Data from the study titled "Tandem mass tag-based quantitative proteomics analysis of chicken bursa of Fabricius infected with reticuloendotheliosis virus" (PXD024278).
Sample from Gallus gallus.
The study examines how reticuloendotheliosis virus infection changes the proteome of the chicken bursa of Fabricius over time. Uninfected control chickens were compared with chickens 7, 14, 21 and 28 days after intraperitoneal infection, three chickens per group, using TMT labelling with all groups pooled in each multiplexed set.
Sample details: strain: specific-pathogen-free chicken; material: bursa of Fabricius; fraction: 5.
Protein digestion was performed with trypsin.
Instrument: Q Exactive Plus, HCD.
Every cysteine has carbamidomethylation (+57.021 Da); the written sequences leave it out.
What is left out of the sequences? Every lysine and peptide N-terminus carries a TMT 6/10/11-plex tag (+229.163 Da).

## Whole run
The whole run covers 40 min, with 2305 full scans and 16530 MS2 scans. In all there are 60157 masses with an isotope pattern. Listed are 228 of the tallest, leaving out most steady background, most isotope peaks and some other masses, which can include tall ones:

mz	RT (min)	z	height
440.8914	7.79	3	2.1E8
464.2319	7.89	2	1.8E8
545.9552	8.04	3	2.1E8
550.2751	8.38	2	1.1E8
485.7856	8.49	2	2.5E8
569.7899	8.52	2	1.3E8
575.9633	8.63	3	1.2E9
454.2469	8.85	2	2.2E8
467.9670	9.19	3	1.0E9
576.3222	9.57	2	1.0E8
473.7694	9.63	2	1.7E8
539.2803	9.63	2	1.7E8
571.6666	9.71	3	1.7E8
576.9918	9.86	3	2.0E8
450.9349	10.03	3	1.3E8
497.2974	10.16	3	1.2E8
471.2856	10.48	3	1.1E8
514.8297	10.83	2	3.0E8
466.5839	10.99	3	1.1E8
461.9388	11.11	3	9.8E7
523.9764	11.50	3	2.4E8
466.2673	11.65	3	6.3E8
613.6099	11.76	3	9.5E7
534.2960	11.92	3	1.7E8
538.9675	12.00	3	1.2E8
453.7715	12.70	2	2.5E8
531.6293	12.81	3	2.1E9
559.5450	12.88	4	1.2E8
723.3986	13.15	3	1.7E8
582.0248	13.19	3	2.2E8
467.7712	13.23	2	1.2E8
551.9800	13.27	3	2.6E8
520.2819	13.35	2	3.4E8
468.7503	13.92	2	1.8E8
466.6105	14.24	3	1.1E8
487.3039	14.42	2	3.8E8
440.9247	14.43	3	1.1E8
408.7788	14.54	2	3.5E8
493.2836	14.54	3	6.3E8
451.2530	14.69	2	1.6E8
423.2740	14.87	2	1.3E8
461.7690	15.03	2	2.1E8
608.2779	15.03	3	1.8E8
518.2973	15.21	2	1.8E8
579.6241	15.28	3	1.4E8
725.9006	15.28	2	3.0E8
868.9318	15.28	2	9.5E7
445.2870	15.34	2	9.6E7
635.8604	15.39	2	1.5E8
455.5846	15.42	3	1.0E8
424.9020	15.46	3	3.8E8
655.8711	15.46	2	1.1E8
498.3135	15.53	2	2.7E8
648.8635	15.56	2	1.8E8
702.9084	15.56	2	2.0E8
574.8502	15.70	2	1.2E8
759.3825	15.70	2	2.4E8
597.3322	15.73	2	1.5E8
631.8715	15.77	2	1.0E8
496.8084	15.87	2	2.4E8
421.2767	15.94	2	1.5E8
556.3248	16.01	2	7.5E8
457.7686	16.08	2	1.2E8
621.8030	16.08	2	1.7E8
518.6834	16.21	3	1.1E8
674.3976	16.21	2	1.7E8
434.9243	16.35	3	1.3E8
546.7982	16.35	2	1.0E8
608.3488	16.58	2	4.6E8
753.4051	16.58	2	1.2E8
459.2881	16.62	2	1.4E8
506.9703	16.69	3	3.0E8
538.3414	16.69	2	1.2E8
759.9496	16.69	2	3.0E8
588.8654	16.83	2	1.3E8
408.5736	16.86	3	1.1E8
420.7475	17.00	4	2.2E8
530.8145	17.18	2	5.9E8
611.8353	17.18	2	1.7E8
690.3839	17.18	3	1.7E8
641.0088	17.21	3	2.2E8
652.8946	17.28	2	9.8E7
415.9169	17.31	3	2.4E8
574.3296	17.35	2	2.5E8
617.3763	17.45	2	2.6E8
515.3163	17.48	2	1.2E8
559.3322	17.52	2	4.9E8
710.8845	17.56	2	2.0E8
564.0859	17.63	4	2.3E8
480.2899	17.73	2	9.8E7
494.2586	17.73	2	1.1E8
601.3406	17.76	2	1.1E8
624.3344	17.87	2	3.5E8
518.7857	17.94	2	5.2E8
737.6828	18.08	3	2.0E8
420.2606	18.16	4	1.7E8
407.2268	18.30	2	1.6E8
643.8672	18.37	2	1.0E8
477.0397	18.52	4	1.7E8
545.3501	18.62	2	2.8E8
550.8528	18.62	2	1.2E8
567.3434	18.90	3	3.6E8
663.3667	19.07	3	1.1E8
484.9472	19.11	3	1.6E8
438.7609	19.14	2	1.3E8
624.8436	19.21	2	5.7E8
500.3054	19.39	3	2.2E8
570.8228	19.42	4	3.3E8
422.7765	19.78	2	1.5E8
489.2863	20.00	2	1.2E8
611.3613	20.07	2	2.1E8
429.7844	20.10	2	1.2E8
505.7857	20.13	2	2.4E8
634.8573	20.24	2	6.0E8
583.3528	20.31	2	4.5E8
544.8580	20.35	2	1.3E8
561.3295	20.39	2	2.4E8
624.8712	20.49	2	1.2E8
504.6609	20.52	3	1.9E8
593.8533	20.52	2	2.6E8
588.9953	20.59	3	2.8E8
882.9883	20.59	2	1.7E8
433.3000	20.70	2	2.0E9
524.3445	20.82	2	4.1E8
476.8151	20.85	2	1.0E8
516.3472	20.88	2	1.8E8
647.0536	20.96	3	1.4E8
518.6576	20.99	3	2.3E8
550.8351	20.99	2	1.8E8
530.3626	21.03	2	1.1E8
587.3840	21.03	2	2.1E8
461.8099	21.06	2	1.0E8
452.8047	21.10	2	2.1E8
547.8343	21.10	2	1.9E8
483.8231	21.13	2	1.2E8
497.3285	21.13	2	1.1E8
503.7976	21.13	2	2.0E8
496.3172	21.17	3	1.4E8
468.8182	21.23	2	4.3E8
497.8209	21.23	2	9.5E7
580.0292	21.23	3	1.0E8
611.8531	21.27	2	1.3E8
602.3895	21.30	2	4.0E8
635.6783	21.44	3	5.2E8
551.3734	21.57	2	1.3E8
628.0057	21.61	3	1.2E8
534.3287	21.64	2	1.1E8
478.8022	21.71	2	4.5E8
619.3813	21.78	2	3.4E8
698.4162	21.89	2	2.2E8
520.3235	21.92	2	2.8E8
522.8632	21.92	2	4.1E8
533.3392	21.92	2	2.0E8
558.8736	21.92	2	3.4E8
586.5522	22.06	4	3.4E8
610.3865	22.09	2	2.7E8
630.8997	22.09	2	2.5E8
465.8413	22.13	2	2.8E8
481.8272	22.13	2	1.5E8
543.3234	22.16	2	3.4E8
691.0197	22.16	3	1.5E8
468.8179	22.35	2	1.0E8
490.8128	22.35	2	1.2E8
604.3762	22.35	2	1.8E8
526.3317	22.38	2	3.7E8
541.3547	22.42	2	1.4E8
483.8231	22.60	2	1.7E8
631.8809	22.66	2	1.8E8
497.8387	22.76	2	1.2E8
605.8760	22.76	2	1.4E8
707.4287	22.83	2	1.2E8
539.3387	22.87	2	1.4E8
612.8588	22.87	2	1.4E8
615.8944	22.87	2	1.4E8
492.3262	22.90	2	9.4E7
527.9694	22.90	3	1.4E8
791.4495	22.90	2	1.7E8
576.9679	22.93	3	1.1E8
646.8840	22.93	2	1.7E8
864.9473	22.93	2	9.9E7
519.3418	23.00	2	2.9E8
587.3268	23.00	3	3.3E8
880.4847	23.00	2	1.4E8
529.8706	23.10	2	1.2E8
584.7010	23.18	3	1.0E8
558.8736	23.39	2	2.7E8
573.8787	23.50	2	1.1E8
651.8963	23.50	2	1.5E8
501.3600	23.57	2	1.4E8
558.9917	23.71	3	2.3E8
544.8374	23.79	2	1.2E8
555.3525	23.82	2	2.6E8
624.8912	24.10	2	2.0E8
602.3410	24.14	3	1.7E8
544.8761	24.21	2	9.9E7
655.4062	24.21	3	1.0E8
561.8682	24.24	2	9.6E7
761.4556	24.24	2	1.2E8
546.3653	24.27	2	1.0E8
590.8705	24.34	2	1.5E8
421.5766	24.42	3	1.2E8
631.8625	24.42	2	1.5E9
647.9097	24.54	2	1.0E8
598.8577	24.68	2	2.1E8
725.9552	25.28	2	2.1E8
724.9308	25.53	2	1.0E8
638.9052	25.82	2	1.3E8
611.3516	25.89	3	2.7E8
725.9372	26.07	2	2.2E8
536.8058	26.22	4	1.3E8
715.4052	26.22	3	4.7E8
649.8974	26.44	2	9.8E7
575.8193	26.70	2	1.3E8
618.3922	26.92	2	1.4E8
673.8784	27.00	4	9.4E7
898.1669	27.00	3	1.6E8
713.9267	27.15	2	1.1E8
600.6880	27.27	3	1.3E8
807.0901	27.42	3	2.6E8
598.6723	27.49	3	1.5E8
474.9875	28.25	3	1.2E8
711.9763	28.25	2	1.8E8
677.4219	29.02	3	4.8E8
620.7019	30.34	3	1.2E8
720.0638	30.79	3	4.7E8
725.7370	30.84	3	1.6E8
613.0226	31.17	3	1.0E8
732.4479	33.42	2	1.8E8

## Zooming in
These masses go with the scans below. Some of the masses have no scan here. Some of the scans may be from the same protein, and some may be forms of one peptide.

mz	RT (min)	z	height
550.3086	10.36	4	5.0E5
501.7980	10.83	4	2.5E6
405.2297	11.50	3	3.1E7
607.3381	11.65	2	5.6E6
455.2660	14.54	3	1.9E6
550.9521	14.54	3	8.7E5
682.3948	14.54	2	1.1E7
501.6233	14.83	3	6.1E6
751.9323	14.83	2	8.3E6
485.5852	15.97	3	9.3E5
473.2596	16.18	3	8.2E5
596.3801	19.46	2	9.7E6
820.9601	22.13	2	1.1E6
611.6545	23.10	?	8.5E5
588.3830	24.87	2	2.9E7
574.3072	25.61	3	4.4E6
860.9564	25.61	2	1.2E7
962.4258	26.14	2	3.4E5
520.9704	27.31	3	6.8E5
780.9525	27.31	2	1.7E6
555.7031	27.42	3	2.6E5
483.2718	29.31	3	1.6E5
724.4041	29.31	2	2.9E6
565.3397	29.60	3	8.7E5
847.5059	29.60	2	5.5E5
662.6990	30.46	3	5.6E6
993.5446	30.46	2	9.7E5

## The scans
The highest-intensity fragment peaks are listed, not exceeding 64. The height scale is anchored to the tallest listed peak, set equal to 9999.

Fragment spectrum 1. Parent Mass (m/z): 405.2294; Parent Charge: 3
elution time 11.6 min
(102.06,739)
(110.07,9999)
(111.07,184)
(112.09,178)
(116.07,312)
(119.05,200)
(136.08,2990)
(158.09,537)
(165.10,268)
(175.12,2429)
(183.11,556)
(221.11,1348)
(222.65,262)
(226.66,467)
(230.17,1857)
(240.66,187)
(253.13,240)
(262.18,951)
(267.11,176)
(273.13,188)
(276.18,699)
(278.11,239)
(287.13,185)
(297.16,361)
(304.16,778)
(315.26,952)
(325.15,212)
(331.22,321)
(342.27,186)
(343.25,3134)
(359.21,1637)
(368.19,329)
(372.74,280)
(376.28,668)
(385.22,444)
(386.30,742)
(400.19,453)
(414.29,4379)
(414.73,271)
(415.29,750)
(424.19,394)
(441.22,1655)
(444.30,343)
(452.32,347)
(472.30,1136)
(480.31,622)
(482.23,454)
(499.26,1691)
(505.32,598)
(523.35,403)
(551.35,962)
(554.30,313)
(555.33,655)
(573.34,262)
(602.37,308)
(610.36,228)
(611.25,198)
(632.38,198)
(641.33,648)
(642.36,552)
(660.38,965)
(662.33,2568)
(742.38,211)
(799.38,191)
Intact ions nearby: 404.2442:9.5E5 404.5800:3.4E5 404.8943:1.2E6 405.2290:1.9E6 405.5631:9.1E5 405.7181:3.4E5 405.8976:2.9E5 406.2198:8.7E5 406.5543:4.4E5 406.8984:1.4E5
Candidate: EITSLHER
Estimated probability: 0.99
Source protein: Nucleoprotein TPR (TPR, A0A8V0ZIK0)
Fragment annotation: imm E = 102.06 | imm H = 110.07 | imm R-NH3 = 112.09 | y1-NH3 = 158.09 | y1 = 175.12 | y3++ = 221.11 | tag ion = 230.17 | internal HE = 267.11 | y2-NH3 = 287.13 | y2 = 304.16 | a1 = 331.22 | b1 = 359.21 | y3-NH3 = 424.19 | y3 = 441.22 | a2 = 444.30 | b2 = 472.30 | y4 = 554.30 | b3-H2O = 555.33 | b3 = 573.34 | a4 = 632.38 | y5 = 641.33 | b4-H2O = 642.36 | b4 = 660.38

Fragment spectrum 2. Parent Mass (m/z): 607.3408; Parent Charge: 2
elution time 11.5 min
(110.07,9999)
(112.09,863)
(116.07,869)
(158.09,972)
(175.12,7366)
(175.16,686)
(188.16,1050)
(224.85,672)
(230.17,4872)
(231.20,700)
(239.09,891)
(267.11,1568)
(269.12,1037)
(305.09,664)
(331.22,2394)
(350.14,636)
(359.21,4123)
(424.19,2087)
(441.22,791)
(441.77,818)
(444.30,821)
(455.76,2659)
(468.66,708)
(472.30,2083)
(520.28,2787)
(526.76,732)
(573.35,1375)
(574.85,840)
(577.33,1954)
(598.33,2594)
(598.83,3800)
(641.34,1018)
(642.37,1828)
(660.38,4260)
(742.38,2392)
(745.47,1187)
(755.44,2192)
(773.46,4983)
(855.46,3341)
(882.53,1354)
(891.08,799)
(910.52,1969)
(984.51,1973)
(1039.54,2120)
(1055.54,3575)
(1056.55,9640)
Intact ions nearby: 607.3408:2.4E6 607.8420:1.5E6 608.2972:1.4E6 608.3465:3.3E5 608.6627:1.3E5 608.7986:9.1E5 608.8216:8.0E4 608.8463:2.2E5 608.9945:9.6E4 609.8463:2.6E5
Same neutral mass as scan 1, in a different charge state and at about the same time. Recurring here: scan 1's b1, b2, b3, b4, y1, y3 and y5.
Candidate: EITSLHER
Estimated probability: 0.99
Source protein: Nucleoprotein TPR (TPR, A0A8V0ZIK0)
Fragment annotation: imm H = 110.07 | imm R-NH3 = 112.09 | y1-NH3 = 158.09 | y1 = 175.12 | tag ion = 230.17 | internal HE = 267.11 | a1 = 331.22 | b1 = 359.21 | y3-NH3 = 424.19 | y3 = 441.22 | a2 = 444.30 | b6++ = 455.76 | b2 = 472.30 | b7++ = 520.28 | b3 = 573.35 | prec-H2O++ = 598.33 | prec-NH3++ = 598.83 | y5 = 641.34 | b4-H2O = 642.37 | b4 = 660.38 | y6 = 742.38 | a5 = 745.47 | b5-H2O = 755.44 | b5 = 773.46 | y7 = 855.46 | a6 = 882.53 | b6 = 910.52

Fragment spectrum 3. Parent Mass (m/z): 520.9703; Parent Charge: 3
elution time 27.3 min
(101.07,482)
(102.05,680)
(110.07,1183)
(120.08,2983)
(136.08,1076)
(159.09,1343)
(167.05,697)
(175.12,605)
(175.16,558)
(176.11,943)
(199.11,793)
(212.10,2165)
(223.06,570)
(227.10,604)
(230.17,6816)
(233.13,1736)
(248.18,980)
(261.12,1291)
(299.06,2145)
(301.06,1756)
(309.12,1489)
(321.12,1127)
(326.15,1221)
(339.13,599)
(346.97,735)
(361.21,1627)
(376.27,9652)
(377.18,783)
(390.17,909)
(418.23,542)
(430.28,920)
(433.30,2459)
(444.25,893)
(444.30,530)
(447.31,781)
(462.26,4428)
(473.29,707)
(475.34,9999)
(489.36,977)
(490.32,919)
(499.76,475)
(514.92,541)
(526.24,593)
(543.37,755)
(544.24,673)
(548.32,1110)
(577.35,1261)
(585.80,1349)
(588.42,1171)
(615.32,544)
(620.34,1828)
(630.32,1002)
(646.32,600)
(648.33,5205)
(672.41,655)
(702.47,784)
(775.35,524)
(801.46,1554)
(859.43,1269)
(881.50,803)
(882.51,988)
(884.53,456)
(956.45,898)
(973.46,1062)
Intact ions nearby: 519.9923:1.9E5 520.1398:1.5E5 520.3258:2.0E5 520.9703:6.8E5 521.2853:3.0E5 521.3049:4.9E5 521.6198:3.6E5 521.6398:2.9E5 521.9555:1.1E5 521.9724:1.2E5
Candidate: MTWPNNIVK
Estimated probability: 0.99
Source protein: Set1/Ash2 histone methyltransferase complex subunit ASH2 (ASH2L, A0A8V0Z4L1)
Fragment annotation: imm W = 159.09 | internal PN = 212.10 | tag ion = 230.17 | internal PNN = 326.15 | b1 = 361.21 | y1 = 376.27 | b2-H2O = 444.25 | b2 = 462.26 | y2 = 475.34 | y3 = 588.42 | a3 = 620.34 | b3-H2O = 630.32 | b3 = 648.33 | y4 = 702.47 | b5 = 859.43 | b6-NH3 = 956.45 | b6 = 973.46

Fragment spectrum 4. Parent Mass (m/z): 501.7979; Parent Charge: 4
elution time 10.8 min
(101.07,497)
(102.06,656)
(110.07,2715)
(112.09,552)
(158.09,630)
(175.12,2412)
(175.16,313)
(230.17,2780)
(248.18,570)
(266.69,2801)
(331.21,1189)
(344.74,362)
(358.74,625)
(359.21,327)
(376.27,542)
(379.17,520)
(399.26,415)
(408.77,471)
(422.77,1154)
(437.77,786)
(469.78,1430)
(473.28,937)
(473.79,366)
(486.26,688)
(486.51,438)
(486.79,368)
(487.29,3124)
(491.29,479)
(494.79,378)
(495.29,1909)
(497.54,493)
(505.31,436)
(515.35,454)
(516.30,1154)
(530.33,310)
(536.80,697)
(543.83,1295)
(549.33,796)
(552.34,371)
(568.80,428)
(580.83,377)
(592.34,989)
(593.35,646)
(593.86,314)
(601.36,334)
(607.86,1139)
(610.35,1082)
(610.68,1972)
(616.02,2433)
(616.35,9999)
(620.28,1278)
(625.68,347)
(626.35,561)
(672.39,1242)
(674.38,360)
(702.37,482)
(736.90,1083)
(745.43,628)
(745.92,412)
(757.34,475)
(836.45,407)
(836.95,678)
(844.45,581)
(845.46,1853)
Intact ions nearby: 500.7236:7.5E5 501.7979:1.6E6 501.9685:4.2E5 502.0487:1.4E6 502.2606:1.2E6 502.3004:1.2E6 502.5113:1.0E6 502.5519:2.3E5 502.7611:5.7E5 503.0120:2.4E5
Candidate: EKQELQEEKR
Estimated probability: 0.99
Source protein: Nucleoprotein TPR (TPR, A0A8V0ZIK0)
Fragment annotation: imm Q = 101.07 | imm E = 102.06 | imm R-NH3 = 112.09 | y1-NH3 = 158.09 | y1 = 175.12 | tag ion = 230.17 | y2++ = 266.69 | y3++ = 331.21 | b2++ = 358.74 | b1 = 359.21 | b3++ = 422.77 | b4++ = 487.29 | prec-NH3++++ = 497.54 | y2-NH3 = 515.35 | y6++ = 516.30 | b5++ = 543.83 | y9+++ = 549.33 | y7++ = 580.83 | b6++ = 607.86 | internal EEK = 616.35 | b7++ = 672.39 | b8++ = 736.90

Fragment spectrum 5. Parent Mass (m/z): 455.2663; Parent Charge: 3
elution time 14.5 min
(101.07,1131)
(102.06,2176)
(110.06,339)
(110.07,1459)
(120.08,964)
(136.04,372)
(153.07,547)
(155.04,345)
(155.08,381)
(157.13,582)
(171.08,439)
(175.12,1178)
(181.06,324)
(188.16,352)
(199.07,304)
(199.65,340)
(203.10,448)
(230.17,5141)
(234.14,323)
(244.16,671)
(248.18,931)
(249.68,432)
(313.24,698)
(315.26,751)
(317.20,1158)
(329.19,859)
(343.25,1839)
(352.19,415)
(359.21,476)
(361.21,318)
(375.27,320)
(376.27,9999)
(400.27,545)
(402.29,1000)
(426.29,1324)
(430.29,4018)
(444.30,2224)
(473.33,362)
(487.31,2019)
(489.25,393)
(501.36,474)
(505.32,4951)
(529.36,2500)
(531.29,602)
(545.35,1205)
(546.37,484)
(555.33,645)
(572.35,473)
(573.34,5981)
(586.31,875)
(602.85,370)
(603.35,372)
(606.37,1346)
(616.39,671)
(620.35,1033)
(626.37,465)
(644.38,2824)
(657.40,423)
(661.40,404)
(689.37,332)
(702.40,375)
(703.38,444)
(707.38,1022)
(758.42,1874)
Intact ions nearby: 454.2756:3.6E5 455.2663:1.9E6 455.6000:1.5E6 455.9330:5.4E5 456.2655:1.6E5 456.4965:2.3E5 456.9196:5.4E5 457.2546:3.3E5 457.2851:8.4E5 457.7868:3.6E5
Candidate: LTEANTEK
Estimated probability: 0.99
Source protein: Nucleoprotein TPR (TPR, A0A8V0ZIK0)
Fragment annotation: imm E = 102.06 | tag ion = 230.17 | y2-H2O++ = 244.16 | a1 = 315.26 | b1 = 343.25 | y4-NH3++ = 352.19 | y1 = 376.27 | b2-H2O = 426.29 | b2 = 444.30 | y2-H2O = 487.31 | y2 = 505.32 | a3 = 545.35 | b3-H2O = 555.33 | b3 = 573.34 | y3 = 606.37 | a4 = 616.39 | b4-H2O = 626.37 | b4 = 644.38 | y4-H2O = 702.40 | y4-NH3 = 703.38 | b5 = 758.42

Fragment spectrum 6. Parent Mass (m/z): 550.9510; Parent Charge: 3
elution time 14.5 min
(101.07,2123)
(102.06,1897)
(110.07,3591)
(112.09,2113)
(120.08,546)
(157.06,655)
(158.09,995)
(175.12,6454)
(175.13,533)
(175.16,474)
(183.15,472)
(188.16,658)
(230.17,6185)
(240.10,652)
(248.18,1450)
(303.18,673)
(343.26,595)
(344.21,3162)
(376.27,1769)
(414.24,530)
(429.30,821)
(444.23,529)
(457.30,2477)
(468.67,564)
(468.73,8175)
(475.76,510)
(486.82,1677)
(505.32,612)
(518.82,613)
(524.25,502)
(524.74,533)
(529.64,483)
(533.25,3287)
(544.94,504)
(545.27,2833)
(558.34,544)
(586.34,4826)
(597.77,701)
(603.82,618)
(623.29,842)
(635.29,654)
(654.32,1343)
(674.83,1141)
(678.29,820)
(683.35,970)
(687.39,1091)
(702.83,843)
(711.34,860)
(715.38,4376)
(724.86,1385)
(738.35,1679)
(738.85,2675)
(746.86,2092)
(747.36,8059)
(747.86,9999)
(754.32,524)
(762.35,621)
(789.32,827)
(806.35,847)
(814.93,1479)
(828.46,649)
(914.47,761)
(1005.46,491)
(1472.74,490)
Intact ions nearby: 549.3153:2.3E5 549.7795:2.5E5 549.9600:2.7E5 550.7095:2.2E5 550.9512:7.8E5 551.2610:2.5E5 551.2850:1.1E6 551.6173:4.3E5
Candidate: unknown

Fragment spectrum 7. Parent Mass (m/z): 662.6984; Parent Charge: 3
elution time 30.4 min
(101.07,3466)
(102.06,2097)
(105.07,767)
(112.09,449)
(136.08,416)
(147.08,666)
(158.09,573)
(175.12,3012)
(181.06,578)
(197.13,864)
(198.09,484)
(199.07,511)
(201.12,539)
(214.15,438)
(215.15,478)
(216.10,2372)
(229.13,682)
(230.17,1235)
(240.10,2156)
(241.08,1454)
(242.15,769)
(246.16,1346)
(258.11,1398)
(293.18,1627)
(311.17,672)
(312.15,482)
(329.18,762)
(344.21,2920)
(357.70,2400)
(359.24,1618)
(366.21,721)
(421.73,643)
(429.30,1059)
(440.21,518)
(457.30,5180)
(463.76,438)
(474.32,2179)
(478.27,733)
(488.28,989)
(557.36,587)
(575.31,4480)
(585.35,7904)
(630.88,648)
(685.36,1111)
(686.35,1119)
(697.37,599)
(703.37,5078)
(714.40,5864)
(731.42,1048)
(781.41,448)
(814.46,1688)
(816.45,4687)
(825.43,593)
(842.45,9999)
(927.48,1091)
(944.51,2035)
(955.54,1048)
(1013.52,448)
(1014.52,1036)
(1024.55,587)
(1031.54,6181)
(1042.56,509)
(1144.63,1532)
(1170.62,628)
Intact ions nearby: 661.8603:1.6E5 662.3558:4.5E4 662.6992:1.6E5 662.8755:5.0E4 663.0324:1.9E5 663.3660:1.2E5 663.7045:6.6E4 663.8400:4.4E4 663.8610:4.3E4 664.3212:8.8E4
Candidate: NLQEQISQLQSELAR
Estimated probability: 0.99
Source protein: Nucleoprotein TPR (TPR, A0A8V0ZIK0)
Fragment annotation: imm Q = 101.07 | imm E = 102.06 | imm R-NH3 = 112.09 | y1-NH3 = 158.09 | y1 = 175.12 | internal SQ-H2O = 198.09 | internal IS = 201.12 | internal LQ-CO = 214.15 | internal SQ = 216.10 | y2-NH3 = 229.13 | tag ion = 230.17 | internal QE-H2O = 240.10 | internal LQ = 242.15 | y2 = 246.16 | internal QE = 258.11 | internal QIS-H2O = 311.17 | internal QIS = 329.18 | b1 = 344.21 | y3 = 359.24 | a2 = 429.30 | b2 = 457.30 | y8-H2O++ = 463.76 | y4 = 488.28 | a3 = 557.36 | y5 = 575.31 | b3 = 585.35 | y6-H2O = 685.36 | b4-NH3 = 697.37 | y6 = 703.37 | b4 = 714.40 | a5 = 814.46 | y7 = 816.45 | b5-NH3 = 825.43 | b5 = 842.45 | y8-NH3 = 927.48 | y8 = 944.51 | b6 = 955.54 | y9-NH3 = 1014.52 | b7-H2O = 1024.55 | y9 = 1031.54 | b7 = 1042.56 | y10 = 1144.63 | b8 = 1170.62

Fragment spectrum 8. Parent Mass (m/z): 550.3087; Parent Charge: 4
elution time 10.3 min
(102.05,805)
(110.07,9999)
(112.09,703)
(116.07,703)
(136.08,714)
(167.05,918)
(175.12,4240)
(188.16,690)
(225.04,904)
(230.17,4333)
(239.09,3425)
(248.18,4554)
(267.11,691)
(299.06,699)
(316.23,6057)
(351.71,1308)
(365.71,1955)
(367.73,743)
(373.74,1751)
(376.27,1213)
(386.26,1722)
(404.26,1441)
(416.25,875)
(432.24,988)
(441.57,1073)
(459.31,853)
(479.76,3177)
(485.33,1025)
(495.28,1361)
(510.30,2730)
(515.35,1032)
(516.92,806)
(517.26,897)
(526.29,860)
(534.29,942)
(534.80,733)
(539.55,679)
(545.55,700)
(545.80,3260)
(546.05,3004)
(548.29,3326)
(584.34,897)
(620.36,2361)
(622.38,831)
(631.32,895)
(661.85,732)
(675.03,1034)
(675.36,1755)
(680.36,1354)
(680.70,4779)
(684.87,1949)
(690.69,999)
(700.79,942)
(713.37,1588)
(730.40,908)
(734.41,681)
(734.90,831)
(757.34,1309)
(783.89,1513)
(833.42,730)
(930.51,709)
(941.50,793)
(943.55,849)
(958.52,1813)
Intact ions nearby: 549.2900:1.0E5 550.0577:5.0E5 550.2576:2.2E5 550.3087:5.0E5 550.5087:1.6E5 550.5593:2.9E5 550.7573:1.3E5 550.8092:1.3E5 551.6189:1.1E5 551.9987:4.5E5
Candidate: RSQEVEHLNEDVKR picked at isotope +1
Estimated probability: 0.99
Source protein: Nucleoprotein TPR (TPR, A0A8V0ZIK0)
Fragment annotation: imm E = 102.05 | imm H = 110.07 | imm R-NH3 = 112.09 | y1 = 175.12 | tag ion = 230.17 | internal EH = 267.11 | y3++ = 316.23 | b4++ = 365.71 | y4++ = 373.74 | b9+++ = 441.57 | b6++ = 479.76 | y6++ = 495.28 | y2-NH3 = 515.35 | prec-NH3++++ = 545.80 | prec-NH3++++ isotope = 546.05 | b7++ = 548.29 | b3-NH3 = 584.34 | b9++ = 661.85 | b13+++ = 675.03 | y9++ = 684.87 | b4-NH3 = 713.37 | b4 = 730.40 | y10++ = 734.41 | y10++ isotope = 734.90 | b11++ = 783.89 | b12++ = 833.42 | b6 = 958.52

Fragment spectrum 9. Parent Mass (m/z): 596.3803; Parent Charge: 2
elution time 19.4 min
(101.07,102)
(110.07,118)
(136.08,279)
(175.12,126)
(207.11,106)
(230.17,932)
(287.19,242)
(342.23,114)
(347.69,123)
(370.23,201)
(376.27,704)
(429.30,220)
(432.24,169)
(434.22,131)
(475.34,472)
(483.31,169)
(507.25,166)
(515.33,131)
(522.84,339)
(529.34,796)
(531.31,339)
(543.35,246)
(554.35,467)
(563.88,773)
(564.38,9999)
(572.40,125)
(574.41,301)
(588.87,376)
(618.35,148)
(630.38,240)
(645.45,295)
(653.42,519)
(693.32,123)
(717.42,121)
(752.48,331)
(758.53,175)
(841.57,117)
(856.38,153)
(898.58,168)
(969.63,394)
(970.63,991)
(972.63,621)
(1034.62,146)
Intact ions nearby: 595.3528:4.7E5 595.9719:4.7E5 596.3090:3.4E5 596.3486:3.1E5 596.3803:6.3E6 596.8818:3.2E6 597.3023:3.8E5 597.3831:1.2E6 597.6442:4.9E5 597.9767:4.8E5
Candidate: GM[Oxidation]LAVVK
Estimated probability: 0.90
Source protein: Annexin (ANXA11, A0A8V0Y3W6)
Fragment annotation: tag ion = 230.17 | b1 = 287.19 | b2-CH4SO = 370.23 | y1 = 376.27 | b2 = 434.22 | y2 = 475.34 | b3-CH4SO = 483.31 | b4-CH4SO = 554.35 | prec-CH4SO++ = 564.38 | y3 = 574.41 | b4 = 618.35 | y4 = 645.45 | b5-CH4SO = 653.42 | b5 = 717.42 | b6-CH4SO = 752.48 | y5 = 758.53 | y6-CH4SO = 841.57

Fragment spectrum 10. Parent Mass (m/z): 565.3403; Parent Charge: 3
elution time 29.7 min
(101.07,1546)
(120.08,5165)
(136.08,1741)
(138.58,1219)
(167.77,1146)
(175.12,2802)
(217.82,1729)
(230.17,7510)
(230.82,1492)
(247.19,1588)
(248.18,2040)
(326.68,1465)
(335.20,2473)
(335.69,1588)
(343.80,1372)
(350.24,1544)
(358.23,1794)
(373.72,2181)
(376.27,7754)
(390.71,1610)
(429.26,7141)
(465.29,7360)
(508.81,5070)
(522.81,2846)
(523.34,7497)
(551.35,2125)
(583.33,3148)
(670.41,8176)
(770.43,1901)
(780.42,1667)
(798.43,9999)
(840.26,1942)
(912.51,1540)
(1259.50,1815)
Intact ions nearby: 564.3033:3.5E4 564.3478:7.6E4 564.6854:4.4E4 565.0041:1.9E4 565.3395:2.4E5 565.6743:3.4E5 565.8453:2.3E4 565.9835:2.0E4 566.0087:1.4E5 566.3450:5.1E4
Candidate: QAPGSQIIFFK
Estimated probability: 0.99
Source protein: Set1/Ash2 histone methyltransferase complex subunit ASH2 (ASH2L, A0A8V0Z4L1)
Fragment annotation: imm Q = 101.07 | imm F = 120.08 | tag ion = 230.17 | b1 = 358.23 | y1 = 376.27 | b2 = 429.26 | y2 = 523.34 | b4 = 583.33 | y3 = 670.41 | a6 = 770.43 | b6-H2O = 780.42 | b6 = 798.43

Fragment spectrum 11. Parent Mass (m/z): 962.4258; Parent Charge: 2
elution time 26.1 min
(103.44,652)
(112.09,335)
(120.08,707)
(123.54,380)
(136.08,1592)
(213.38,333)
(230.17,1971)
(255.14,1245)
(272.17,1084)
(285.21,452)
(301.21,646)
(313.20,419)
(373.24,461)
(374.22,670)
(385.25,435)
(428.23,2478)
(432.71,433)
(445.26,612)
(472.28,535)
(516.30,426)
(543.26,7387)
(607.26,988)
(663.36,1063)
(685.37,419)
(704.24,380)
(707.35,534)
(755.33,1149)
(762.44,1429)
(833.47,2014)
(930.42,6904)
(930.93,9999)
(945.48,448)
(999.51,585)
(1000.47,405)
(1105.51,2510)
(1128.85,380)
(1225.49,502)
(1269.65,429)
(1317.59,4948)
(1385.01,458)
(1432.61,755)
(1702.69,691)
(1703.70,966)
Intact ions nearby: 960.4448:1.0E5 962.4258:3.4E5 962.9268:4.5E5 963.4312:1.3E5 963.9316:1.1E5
Candidate: M[Oxidation]DDPDCYFYSLPR
Estimated probability: 0.99
Source protein: Kynurenine--oxoglutarate transaminase 3 (KYAT3, A0A8V0ZT89)
Fragment annotation: imm R-NH3 = 112.09 | imm F = 120.08 | imm Y = 136.08 | tag ion = 230.17 | y2-NH3 = 255.14 | y2 = 272.17 | y3 = 385.25 | b2-CH4SO = 428.23 | y4 = 472.28 | b3-CH4SO = 543.26 | b3 = 607.26 | b5-CH4SO = 755.33 | prec-CH4SO++ = 930.42 | prec-CH4SO++ isotope = 930.93 | y7 = 945.48 | y8 = 1105.51 | b8-CH4SO = 1225.49 | y10 = 1317.59 | y11 = 1432.61

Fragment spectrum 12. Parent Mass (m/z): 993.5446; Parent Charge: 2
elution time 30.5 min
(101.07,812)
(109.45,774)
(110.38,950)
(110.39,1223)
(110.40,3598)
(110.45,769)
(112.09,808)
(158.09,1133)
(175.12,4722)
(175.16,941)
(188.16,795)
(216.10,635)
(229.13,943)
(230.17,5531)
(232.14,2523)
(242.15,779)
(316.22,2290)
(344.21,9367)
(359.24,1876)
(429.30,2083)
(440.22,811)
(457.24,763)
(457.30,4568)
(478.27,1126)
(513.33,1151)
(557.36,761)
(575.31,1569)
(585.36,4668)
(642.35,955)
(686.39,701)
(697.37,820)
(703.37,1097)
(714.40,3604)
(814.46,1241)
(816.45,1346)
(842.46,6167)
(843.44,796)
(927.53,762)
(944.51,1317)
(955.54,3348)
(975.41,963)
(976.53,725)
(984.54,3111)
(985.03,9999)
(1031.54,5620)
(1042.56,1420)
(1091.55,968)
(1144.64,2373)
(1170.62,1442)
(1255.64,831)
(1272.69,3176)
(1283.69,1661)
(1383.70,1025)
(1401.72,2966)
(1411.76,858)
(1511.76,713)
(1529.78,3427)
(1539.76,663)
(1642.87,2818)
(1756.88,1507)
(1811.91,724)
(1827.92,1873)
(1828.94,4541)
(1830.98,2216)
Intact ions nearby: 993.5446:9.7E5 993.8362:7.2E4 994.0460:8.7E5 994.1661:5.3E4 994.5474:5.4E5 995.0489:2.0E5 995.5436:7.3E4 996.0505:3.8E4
Same neutral mass as scan 7, in a different charge state and at about the same time. Shared peaks include that scan's y1, y3, y5, y6, y7, y8, y9 and y10.
Candidate: NLQEQISQLQSELAR
Estimated probability: 0.99
Source protein: Nucleoprotein TPR (TPR, A0A8V0ZIK0)
Fragment annotation: imm Q = 101.07 | imm R-NH3 = 112.09 | y1-NH3 = 158.09 | y1 = 175.12 | internal SQ = 216.10 | y2-NH3 = 229.13 | tag ion = 230.17 | internal LQ = 242.15 | a1 = 316.22 | b1 = 344.21 | y3 = 359.24 | a2 = 429.30 | internal QISQ = 457.24 | b2 = 457.30 | a3 = 557.36 | y5 = 575.31 | b3 = 585.36 | b4-NH3 = 697.37 | y6 = 703.37 | b4 = 714.40 | a5 = 814.46 | y7 = 816.45 | b5 = 842.46 | y8 = 944.51 | b6 = 955.54 | prec-H2O++ = 984.54 | prec-NH3++ = 985.03 | y9 = 1031.54 | b7 = 1042.56 | y10 = 1144.64 | b8 = 1170.62 | y11-NH3 = 1255.64 | y11 = 1272.69 | b9 = 1283.69 | y12-H2O = 1383.70 | y12 = 1401.72 | b10 = 1411.76 | y13-H2O = 1511.76 | y13 = 1529.78 | y14 = 1642.87

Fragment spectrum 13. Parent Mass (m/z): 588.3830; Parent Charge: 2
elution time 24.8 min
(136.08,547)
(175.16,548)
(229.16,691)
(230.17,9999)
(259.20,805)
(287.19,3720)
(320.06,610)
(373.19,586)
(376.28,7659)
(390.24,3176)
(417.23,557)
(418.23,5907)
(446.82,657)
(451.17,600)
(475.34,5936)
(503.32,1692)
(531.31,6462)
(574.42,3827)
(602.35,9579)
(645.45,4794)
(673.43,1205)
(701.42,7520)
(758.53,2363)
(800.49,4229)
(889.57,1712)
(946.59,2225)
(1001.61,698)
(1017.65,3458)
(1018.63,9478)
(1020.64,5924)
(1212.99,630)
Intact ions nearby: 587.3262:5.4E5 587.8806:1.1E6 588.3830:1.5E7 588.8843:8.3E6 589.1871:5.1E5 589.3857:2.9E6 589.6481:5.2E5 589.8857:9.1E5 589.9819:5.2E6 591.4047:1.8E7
Compared with scan 9, the neutral mass is about 15.99 Da lighter. Shared peaks include scan 9's b1, y1, y2, y3, y4 and y5. Moved by the same mass: scan 9's b2 to 418.23, b4 to 602.35, b5 to 701.42.
Candidate: GMLAVVK
Estimated probability: 0.99
Source protein: Annexin (ANXA11, A0A8V0Y3W6)
Fragment annotation: tag ion = 230.17 | a1 = 259.20 | b1 = 287.19 | y1 = 376.28 | a2 = 390.24 | b2 = 418.23 | y2 = 475.34 | a3 = 503.32 | b3 = 531.31 | y3 = 574.42 | b4 = 602.35 | y4 = 645.45 | a5 = 673.43 | b5 = 701.42 | y5 = 758.53 | b6 = 800.49 | y6 = 889.57

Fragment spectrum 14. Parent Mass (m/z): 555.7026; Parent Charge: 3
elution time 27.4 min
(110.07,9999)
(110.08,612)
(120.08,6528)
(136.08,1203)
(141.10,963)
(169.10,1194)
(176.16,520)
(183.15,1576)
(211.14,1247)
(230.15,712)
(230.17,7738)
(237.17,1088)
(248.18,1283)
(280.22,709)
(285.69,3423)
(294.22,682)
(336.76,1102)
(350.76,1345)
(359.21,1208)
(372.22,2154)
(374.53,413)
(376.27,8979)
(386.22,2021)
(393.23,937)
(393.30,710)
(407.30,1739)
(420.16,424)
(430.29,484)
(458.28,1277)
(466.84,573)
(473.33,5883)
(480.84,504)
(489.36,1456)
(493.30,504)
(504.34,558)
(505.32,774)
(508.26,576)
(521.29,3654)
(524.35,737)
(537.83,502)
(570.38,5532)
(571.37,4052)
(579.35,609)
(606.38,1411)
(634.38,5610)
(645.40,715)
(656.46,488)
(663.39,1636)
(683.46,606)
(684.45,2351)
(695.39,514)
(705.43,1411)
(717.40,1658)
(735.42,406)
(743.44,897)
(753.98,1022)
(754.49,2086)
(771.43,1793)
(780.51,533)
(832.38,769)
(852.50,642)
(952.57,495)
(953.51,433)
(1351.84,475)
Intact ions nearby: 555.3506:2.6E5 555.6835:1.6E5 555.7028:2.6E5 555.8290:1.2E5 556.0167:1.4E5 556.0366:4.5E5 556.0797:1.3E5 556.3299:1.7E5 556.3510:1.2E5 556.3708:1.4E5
Candidate: KLIFSIEK
Estimated probability: 0.99
Source protein: Protein odr-4 homolog (ODR4, Q5ZKH8)
Fragment annotation: imm F = 120.08 | tag ion = 230.17 | b1++ = 294.22 | b2++ = 350.76 | y1 = 376.27 | b3++ = 407.30 | b4++ = 480.84 | y2 = 505.32 | b5++ = 524.35 | b7++ = 645.40 | y4 = 705.43 | y5 = 852.50

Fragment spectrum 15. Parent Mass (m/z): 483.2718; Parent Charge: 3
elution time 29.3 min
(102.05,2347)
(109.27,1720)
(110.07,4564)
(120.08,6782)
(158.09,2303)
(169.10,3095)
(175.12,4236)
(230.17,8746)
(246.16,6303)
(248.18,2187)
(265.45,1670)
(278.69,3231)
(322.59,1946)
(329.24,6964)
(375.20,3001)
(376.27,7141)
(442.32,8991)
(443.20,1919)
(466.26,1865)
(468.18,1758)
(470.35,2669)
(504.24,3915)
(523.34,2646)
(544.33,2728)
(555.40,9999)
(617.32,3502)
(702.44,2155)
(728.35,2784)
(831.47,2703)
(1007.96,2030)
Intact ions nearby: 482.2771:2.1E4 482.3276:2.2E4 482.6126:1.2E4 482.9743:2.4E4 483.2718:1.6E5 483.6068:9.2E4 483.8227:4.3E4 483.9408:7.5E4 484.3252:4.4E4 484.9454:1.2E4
Candidate: VLLM[Oxidation]ELEEAR
Estimated probability: 0.99
Source protein: Nucleoprotein TPR (TPR, A0A8V0ZIK0)
Fragment annotation: imm E = 102.05 | y1-NH3 = 158.09 | y1 = 175.12 | tag ion = 230.17 | y2 = 246.16 | b1 = 329.24 | y3 = 375.20 | b2 = 442.32 | y4 = 504.24 | b3 = 555.40 | y5 = 617.32 | b4 = 702.44 | y6-H2O = 728.35 | b5 = 831.47

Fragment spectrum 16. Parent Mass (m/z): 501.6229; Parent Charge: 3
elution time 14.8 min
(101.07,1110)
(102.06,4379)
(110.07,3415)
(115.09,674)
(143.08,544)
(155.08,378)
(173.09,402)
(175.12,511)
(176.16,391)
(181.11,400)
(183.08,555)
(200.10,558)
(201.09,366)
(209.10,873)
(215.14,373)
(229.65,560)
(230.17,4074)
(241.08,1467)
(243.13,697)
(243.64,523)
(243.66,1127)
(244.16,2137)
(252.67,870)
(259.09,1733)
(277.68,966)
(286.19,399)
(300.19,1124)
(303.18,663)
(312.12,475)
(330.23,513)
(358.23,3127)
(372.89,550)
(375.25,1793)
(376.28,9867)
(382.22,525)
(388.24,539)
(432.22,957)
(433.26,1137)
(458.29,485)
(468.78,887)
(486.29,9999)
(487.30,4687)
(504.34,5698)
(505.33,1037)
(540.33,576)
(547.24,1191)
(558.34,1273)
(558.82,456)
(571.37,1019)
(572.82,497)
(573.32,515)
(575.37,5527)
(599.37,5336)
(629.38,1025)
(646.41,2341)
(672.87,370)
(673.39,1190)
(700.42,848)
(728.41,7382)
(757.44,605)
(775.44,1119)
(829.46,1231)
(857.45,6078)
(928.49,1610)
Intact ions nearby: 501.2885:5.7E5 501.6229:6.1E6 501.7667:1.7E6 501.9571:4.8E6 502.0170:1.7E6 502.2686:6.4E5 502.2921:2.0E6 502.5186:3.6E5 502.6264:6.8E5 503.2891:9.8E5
Candidate: QQLEEAAQK
Estimated probability: 0.99
Source protein: Nucleoprotein TPR (TPR, A0A8V0ZIK0)
Fragment annotation: imm Q = 101.07 | imm E = 102.06 | internal AA-CO = 115.09 | internal AA = 143.08 | internal EA-CO = 173.09 | internal EA-H2O = 183.08 | internal AQ = 200.10 | internal EA = 201.09 | internal LE-CO = 215.14 | tag ion = 230.17 | internal EE-H2O = 241.08 | internal LE = 243.13 | y2-NH3++ = 244.16 | y2++ = 252.67 | internal EE = 259.09 | a1 = 330.23 | b1 = 358.23 | y1 = 376.28 | a2 = 458.29 | b2 = 486.29 | y2-NH3 = 487.30 | y2 = 504.34 | y3-NH3 = 558.34 | a3 = 571.37 | y8++ = 573.32 | y3 = 575.37 | b3 = 599.37 | y4-NH3 = 629.38 | y4 = 646.41 | a4 = 700.42 | b4 = 728.41 | y5-H2O = 757.44 | y5 = 775.44 | a5 = 829.46 | b5 = 857.45 | b6 = 928.49

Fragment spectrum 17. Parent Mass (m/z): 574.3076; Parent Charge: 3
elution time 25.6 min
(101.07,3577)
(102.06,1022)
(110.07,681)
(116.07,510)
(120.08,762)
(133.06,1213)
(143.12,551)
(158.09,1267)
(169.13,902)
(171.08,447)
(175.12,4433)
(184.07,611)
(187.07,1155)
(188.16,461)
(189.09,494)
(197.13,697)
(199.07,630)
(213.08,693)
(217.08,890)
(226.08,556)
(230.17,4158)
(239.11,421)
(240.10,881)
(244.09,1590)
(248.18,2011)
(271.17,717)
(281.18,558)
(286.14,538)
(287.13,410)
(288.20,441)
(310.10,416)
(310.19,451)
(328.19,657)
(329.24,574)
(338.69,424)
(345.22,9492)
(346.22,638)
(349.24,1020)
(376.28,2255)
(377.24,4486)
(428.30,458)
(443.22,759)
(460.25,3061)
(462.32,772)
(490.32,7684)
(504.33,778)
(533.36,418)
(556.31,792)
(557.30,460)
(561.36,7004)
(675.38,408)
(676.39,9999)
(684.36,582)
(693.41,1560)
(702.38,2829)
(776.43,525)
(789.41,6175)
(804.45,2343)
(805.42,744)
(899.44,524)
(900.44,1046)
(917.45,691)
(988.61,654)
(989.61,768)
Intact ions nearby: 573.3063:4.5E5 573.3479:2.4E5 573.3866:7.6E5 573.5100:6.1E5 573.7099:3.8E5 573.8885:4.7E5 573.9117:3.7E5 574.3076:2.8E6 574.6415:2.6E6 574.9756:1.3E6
Candidate: FLADQQSEIDGLR
Estimated probability: 0.99
Source protein: Nucleoprotein TPR (TPR, A0A8V0ZIK0)
Fragment annotation: imm Q = 101.07 | imm E = 102.06 | imm F = 120.08 | y1-NH3 = 158.09 | y1 = 175.12 | internal AD = 187.07 | internal SE-CO = 189.09 | internal SE-H2O = 199.07 | internal SE = 217.08 | tag ion = 230.17 | internal DQ = 244.09 | y2-NH3 = 271.17 | internal IDG = 286.14 | y2 = 288.20 | y3-NH3 = 328.19 | y3 = 345.22 | a1 = 349.24 | b1 = 377.24 | y4-NH3 = 443.22 | y4 = 460.25 | a2 = 462.32 | b2 = 490.32 | a3 = 533.36 | y5-NH3 = 556.31 | b3 = 561.36 | b4 = 676.39 | y6 = 702.38 | y7 = 789.41 | b5 = 804.45 | y8-NH3 = 900.44

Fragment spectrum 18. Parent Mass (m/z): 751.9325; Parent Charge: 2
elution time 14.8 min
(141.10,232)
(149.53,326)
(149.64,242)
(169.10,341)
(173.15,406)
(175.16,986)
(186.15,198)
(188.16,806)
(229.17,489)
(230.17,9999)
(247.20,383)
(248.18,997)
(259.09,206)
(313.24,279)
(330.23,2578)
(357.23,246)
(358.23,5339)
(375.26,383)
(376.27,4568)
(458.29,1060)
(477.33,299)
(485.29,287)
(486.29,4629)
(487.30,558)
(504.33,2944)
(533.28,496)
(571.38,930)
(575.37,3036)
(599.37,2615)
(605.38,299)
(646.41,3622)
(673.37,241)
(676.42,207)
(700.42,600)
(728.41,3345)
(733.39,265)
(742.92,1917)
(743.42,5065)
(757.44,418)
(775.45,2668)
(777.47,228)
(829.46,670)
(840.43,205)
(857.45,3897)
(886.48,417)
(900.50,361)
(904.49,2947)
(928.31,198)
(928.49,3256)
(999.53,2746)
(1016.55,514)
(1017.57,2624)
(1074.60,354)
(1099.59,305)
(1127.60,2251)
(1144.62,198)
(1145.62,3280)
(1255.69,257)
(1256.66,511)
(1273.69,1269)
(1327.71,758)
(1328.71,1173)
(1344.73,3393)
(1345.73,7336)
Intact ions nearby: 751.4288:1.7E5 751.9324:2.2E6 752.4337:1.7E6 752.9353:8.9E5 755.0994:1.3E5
Same neutral mass as scan 16, at another charge and at about the same time. The peaks in common include that scan's b4, b5, b6, y1, y2, y3, y4 and y5.
Candidate: QQLEEAAQK
Estimated probability: 0.99
Source protein: Nucleoprotein TPR (TPR, A0A8V0ZIK0)
Fragment annotation: tag ion = 230.17 | internal EE = 259.09 | a1 = 330.23 | b1 = 358.23 | y1 = 376.27 | a2 = 458.29 | b2 = 486.29 | y2-NH3 = 487.30 | y2 = 504.33 | a3 = 571.38 | y3 = 575.37 | b3 = 599.37 | y4 = 646.41 | a4 = 700.42 | b4 = 728.41 | prec-H2O++ = 742.92 | prec-NH3++ = 743.42 | y5-H2O = 757.44 | y5 = 775.45 | a5 = 829.46 | b5-NH3 = 840.43 | b5 = 857.45 | y6-H2O = 886.48 | a6 = 900.50 | y6 = 904.49 | b6 = 928.49 | b7 = 999.53 | y7 = 1017.57 | y8 = 1145.62

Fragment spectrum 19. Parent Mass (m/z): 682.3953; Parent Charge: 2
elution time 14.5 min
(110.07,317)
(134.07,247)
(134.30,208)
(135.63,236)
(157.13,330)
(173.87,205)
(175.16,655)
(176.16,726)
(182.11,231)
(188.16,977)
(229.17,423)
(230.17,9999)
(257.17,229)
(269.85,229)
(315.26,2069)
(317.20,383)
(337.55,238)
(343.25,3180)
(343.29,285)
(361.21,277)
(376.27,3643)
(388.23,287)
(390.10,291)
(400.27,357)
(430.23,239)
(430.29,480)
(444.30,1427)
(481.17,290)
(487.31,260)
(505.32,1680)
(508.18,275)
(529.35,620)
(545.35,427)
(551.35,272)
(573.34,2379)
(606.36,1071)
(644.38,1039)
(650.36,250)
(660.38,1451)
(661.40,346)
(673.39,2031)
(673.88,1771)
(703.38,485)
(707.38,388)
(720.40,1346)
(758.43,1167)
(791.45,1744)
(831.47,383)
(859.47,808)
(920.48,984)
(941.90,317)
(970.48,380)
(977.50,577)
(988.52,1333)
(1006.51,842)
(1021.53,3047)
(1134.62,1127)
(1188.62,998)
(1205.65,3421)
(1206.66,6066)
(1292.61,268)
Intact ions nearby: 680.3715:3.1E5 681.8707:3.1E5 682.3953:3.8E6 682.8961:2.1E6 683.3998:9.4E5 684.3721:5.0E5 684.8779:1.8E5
Same neutral mass as scan 5, at another charge and at about the same time. Recurring here: scan 5's b1, b2, b3, b4, b5, y1, y2 and y3.
Candidate: LTEANTEK
Estimated probability: 0.99
Source protein: Nucleoprotein TPR (TPR, A0A8V0ZIK0)
Fragment annotation: tag ion = 230.17 | a1 = 315.26 | b1 = 343.25 | y1 = 376.27 | b2 = 444.30 | y2-H2O = 487.31 | y2 = 505.32 | a3 = 545.35 | b3 = 573.34 | y3 = 606.36 | b4 = 644.38 | prec-H2O++ = 673.39 | prec-NH3++ = 673.88 | y4-NH3 = 703.38 | y4 = 720.40 | b5 = 758.43 | y5 = 791.45 | b6 = 859.47 | y6 = 920.48 | b7 = 988.52 | y7 = 1021.53

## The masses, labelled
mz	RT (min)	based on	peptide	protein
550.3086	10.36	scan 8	RSQEVEHLNEDVKR picked at isotope +1	TPR
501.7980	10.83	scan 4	EKQELQEEKR	TPR
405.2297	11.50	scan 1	EITSLHER	TPR
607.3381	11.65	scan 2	EITSLHER	TPR
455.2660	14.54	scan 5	LTEANTEK	TPR
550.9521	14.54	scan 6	unlabelled	-
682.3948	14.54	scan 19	LTEANTEK	TPR
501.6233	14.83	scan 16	QQLEEAAQK	TPR
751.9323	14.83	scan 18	QQLEEAAQK	TPR
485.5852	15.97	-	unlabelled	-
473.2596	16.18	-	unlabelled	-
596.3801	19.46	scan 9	GM[Oxidation]LAVVK	ANXA11
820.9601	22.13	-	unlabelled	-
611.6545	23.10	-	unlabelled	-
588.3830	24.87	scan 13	GMLAVVK	ANXA11
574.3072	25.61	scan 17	FLADQQSEIDGLR	TPR
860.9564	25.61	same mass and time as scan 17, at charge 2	FLADQQSEIDGLR	TPR
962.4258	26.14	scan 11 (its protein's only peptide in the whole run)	M[Oxidation]DDPDCYFYSLPR	KYAT3 (rests on one peptide)
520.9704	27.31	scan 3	MTWPNNIVK	ASH2L
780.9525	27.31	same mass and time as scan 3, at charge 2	MTWPNNIVK	ASH2L
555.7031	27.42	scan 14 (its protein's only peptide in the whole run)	KLIFSIEK	ODR4 (rests on one peptide)
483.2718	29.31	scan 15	VLLM[Oxidation]ELEEAR	TPR
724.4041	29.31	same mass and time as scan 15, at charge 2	VLLM[Oxidation]ELEEAR	TPR
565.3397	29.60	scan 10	QAPGSQIIFFK	ASH2L
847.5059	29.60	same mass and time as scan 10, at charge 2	QAPGSQIIFFK	ASH2L
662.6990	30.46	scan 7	NLQEQISQLQSELAR	TPR
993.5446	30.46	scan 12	NLQEQISQLQSELAR	TPR

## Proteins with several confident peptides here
- Scans 1, 2, 4, 5, 7, 8, 12, 15, 16, 17, 18 and 19: 8 peptides of Nucleoprotein TPR (TPR, A0A8V0ZIK0). These scans cover residues 114-126, 220-233, 238-245, 588-597, 826-833, 1103-1112, 1200-1208 and 1603-1617 of its 2454 residues.
- Scans 3 and 10: 2 peptides of Set1/Ash2 histone methyltransferase complex subunit ASH2 (ASH2L, A0A8V0Z4L1). These scans cover residues 200-208 and 524-534 of its 617 residues.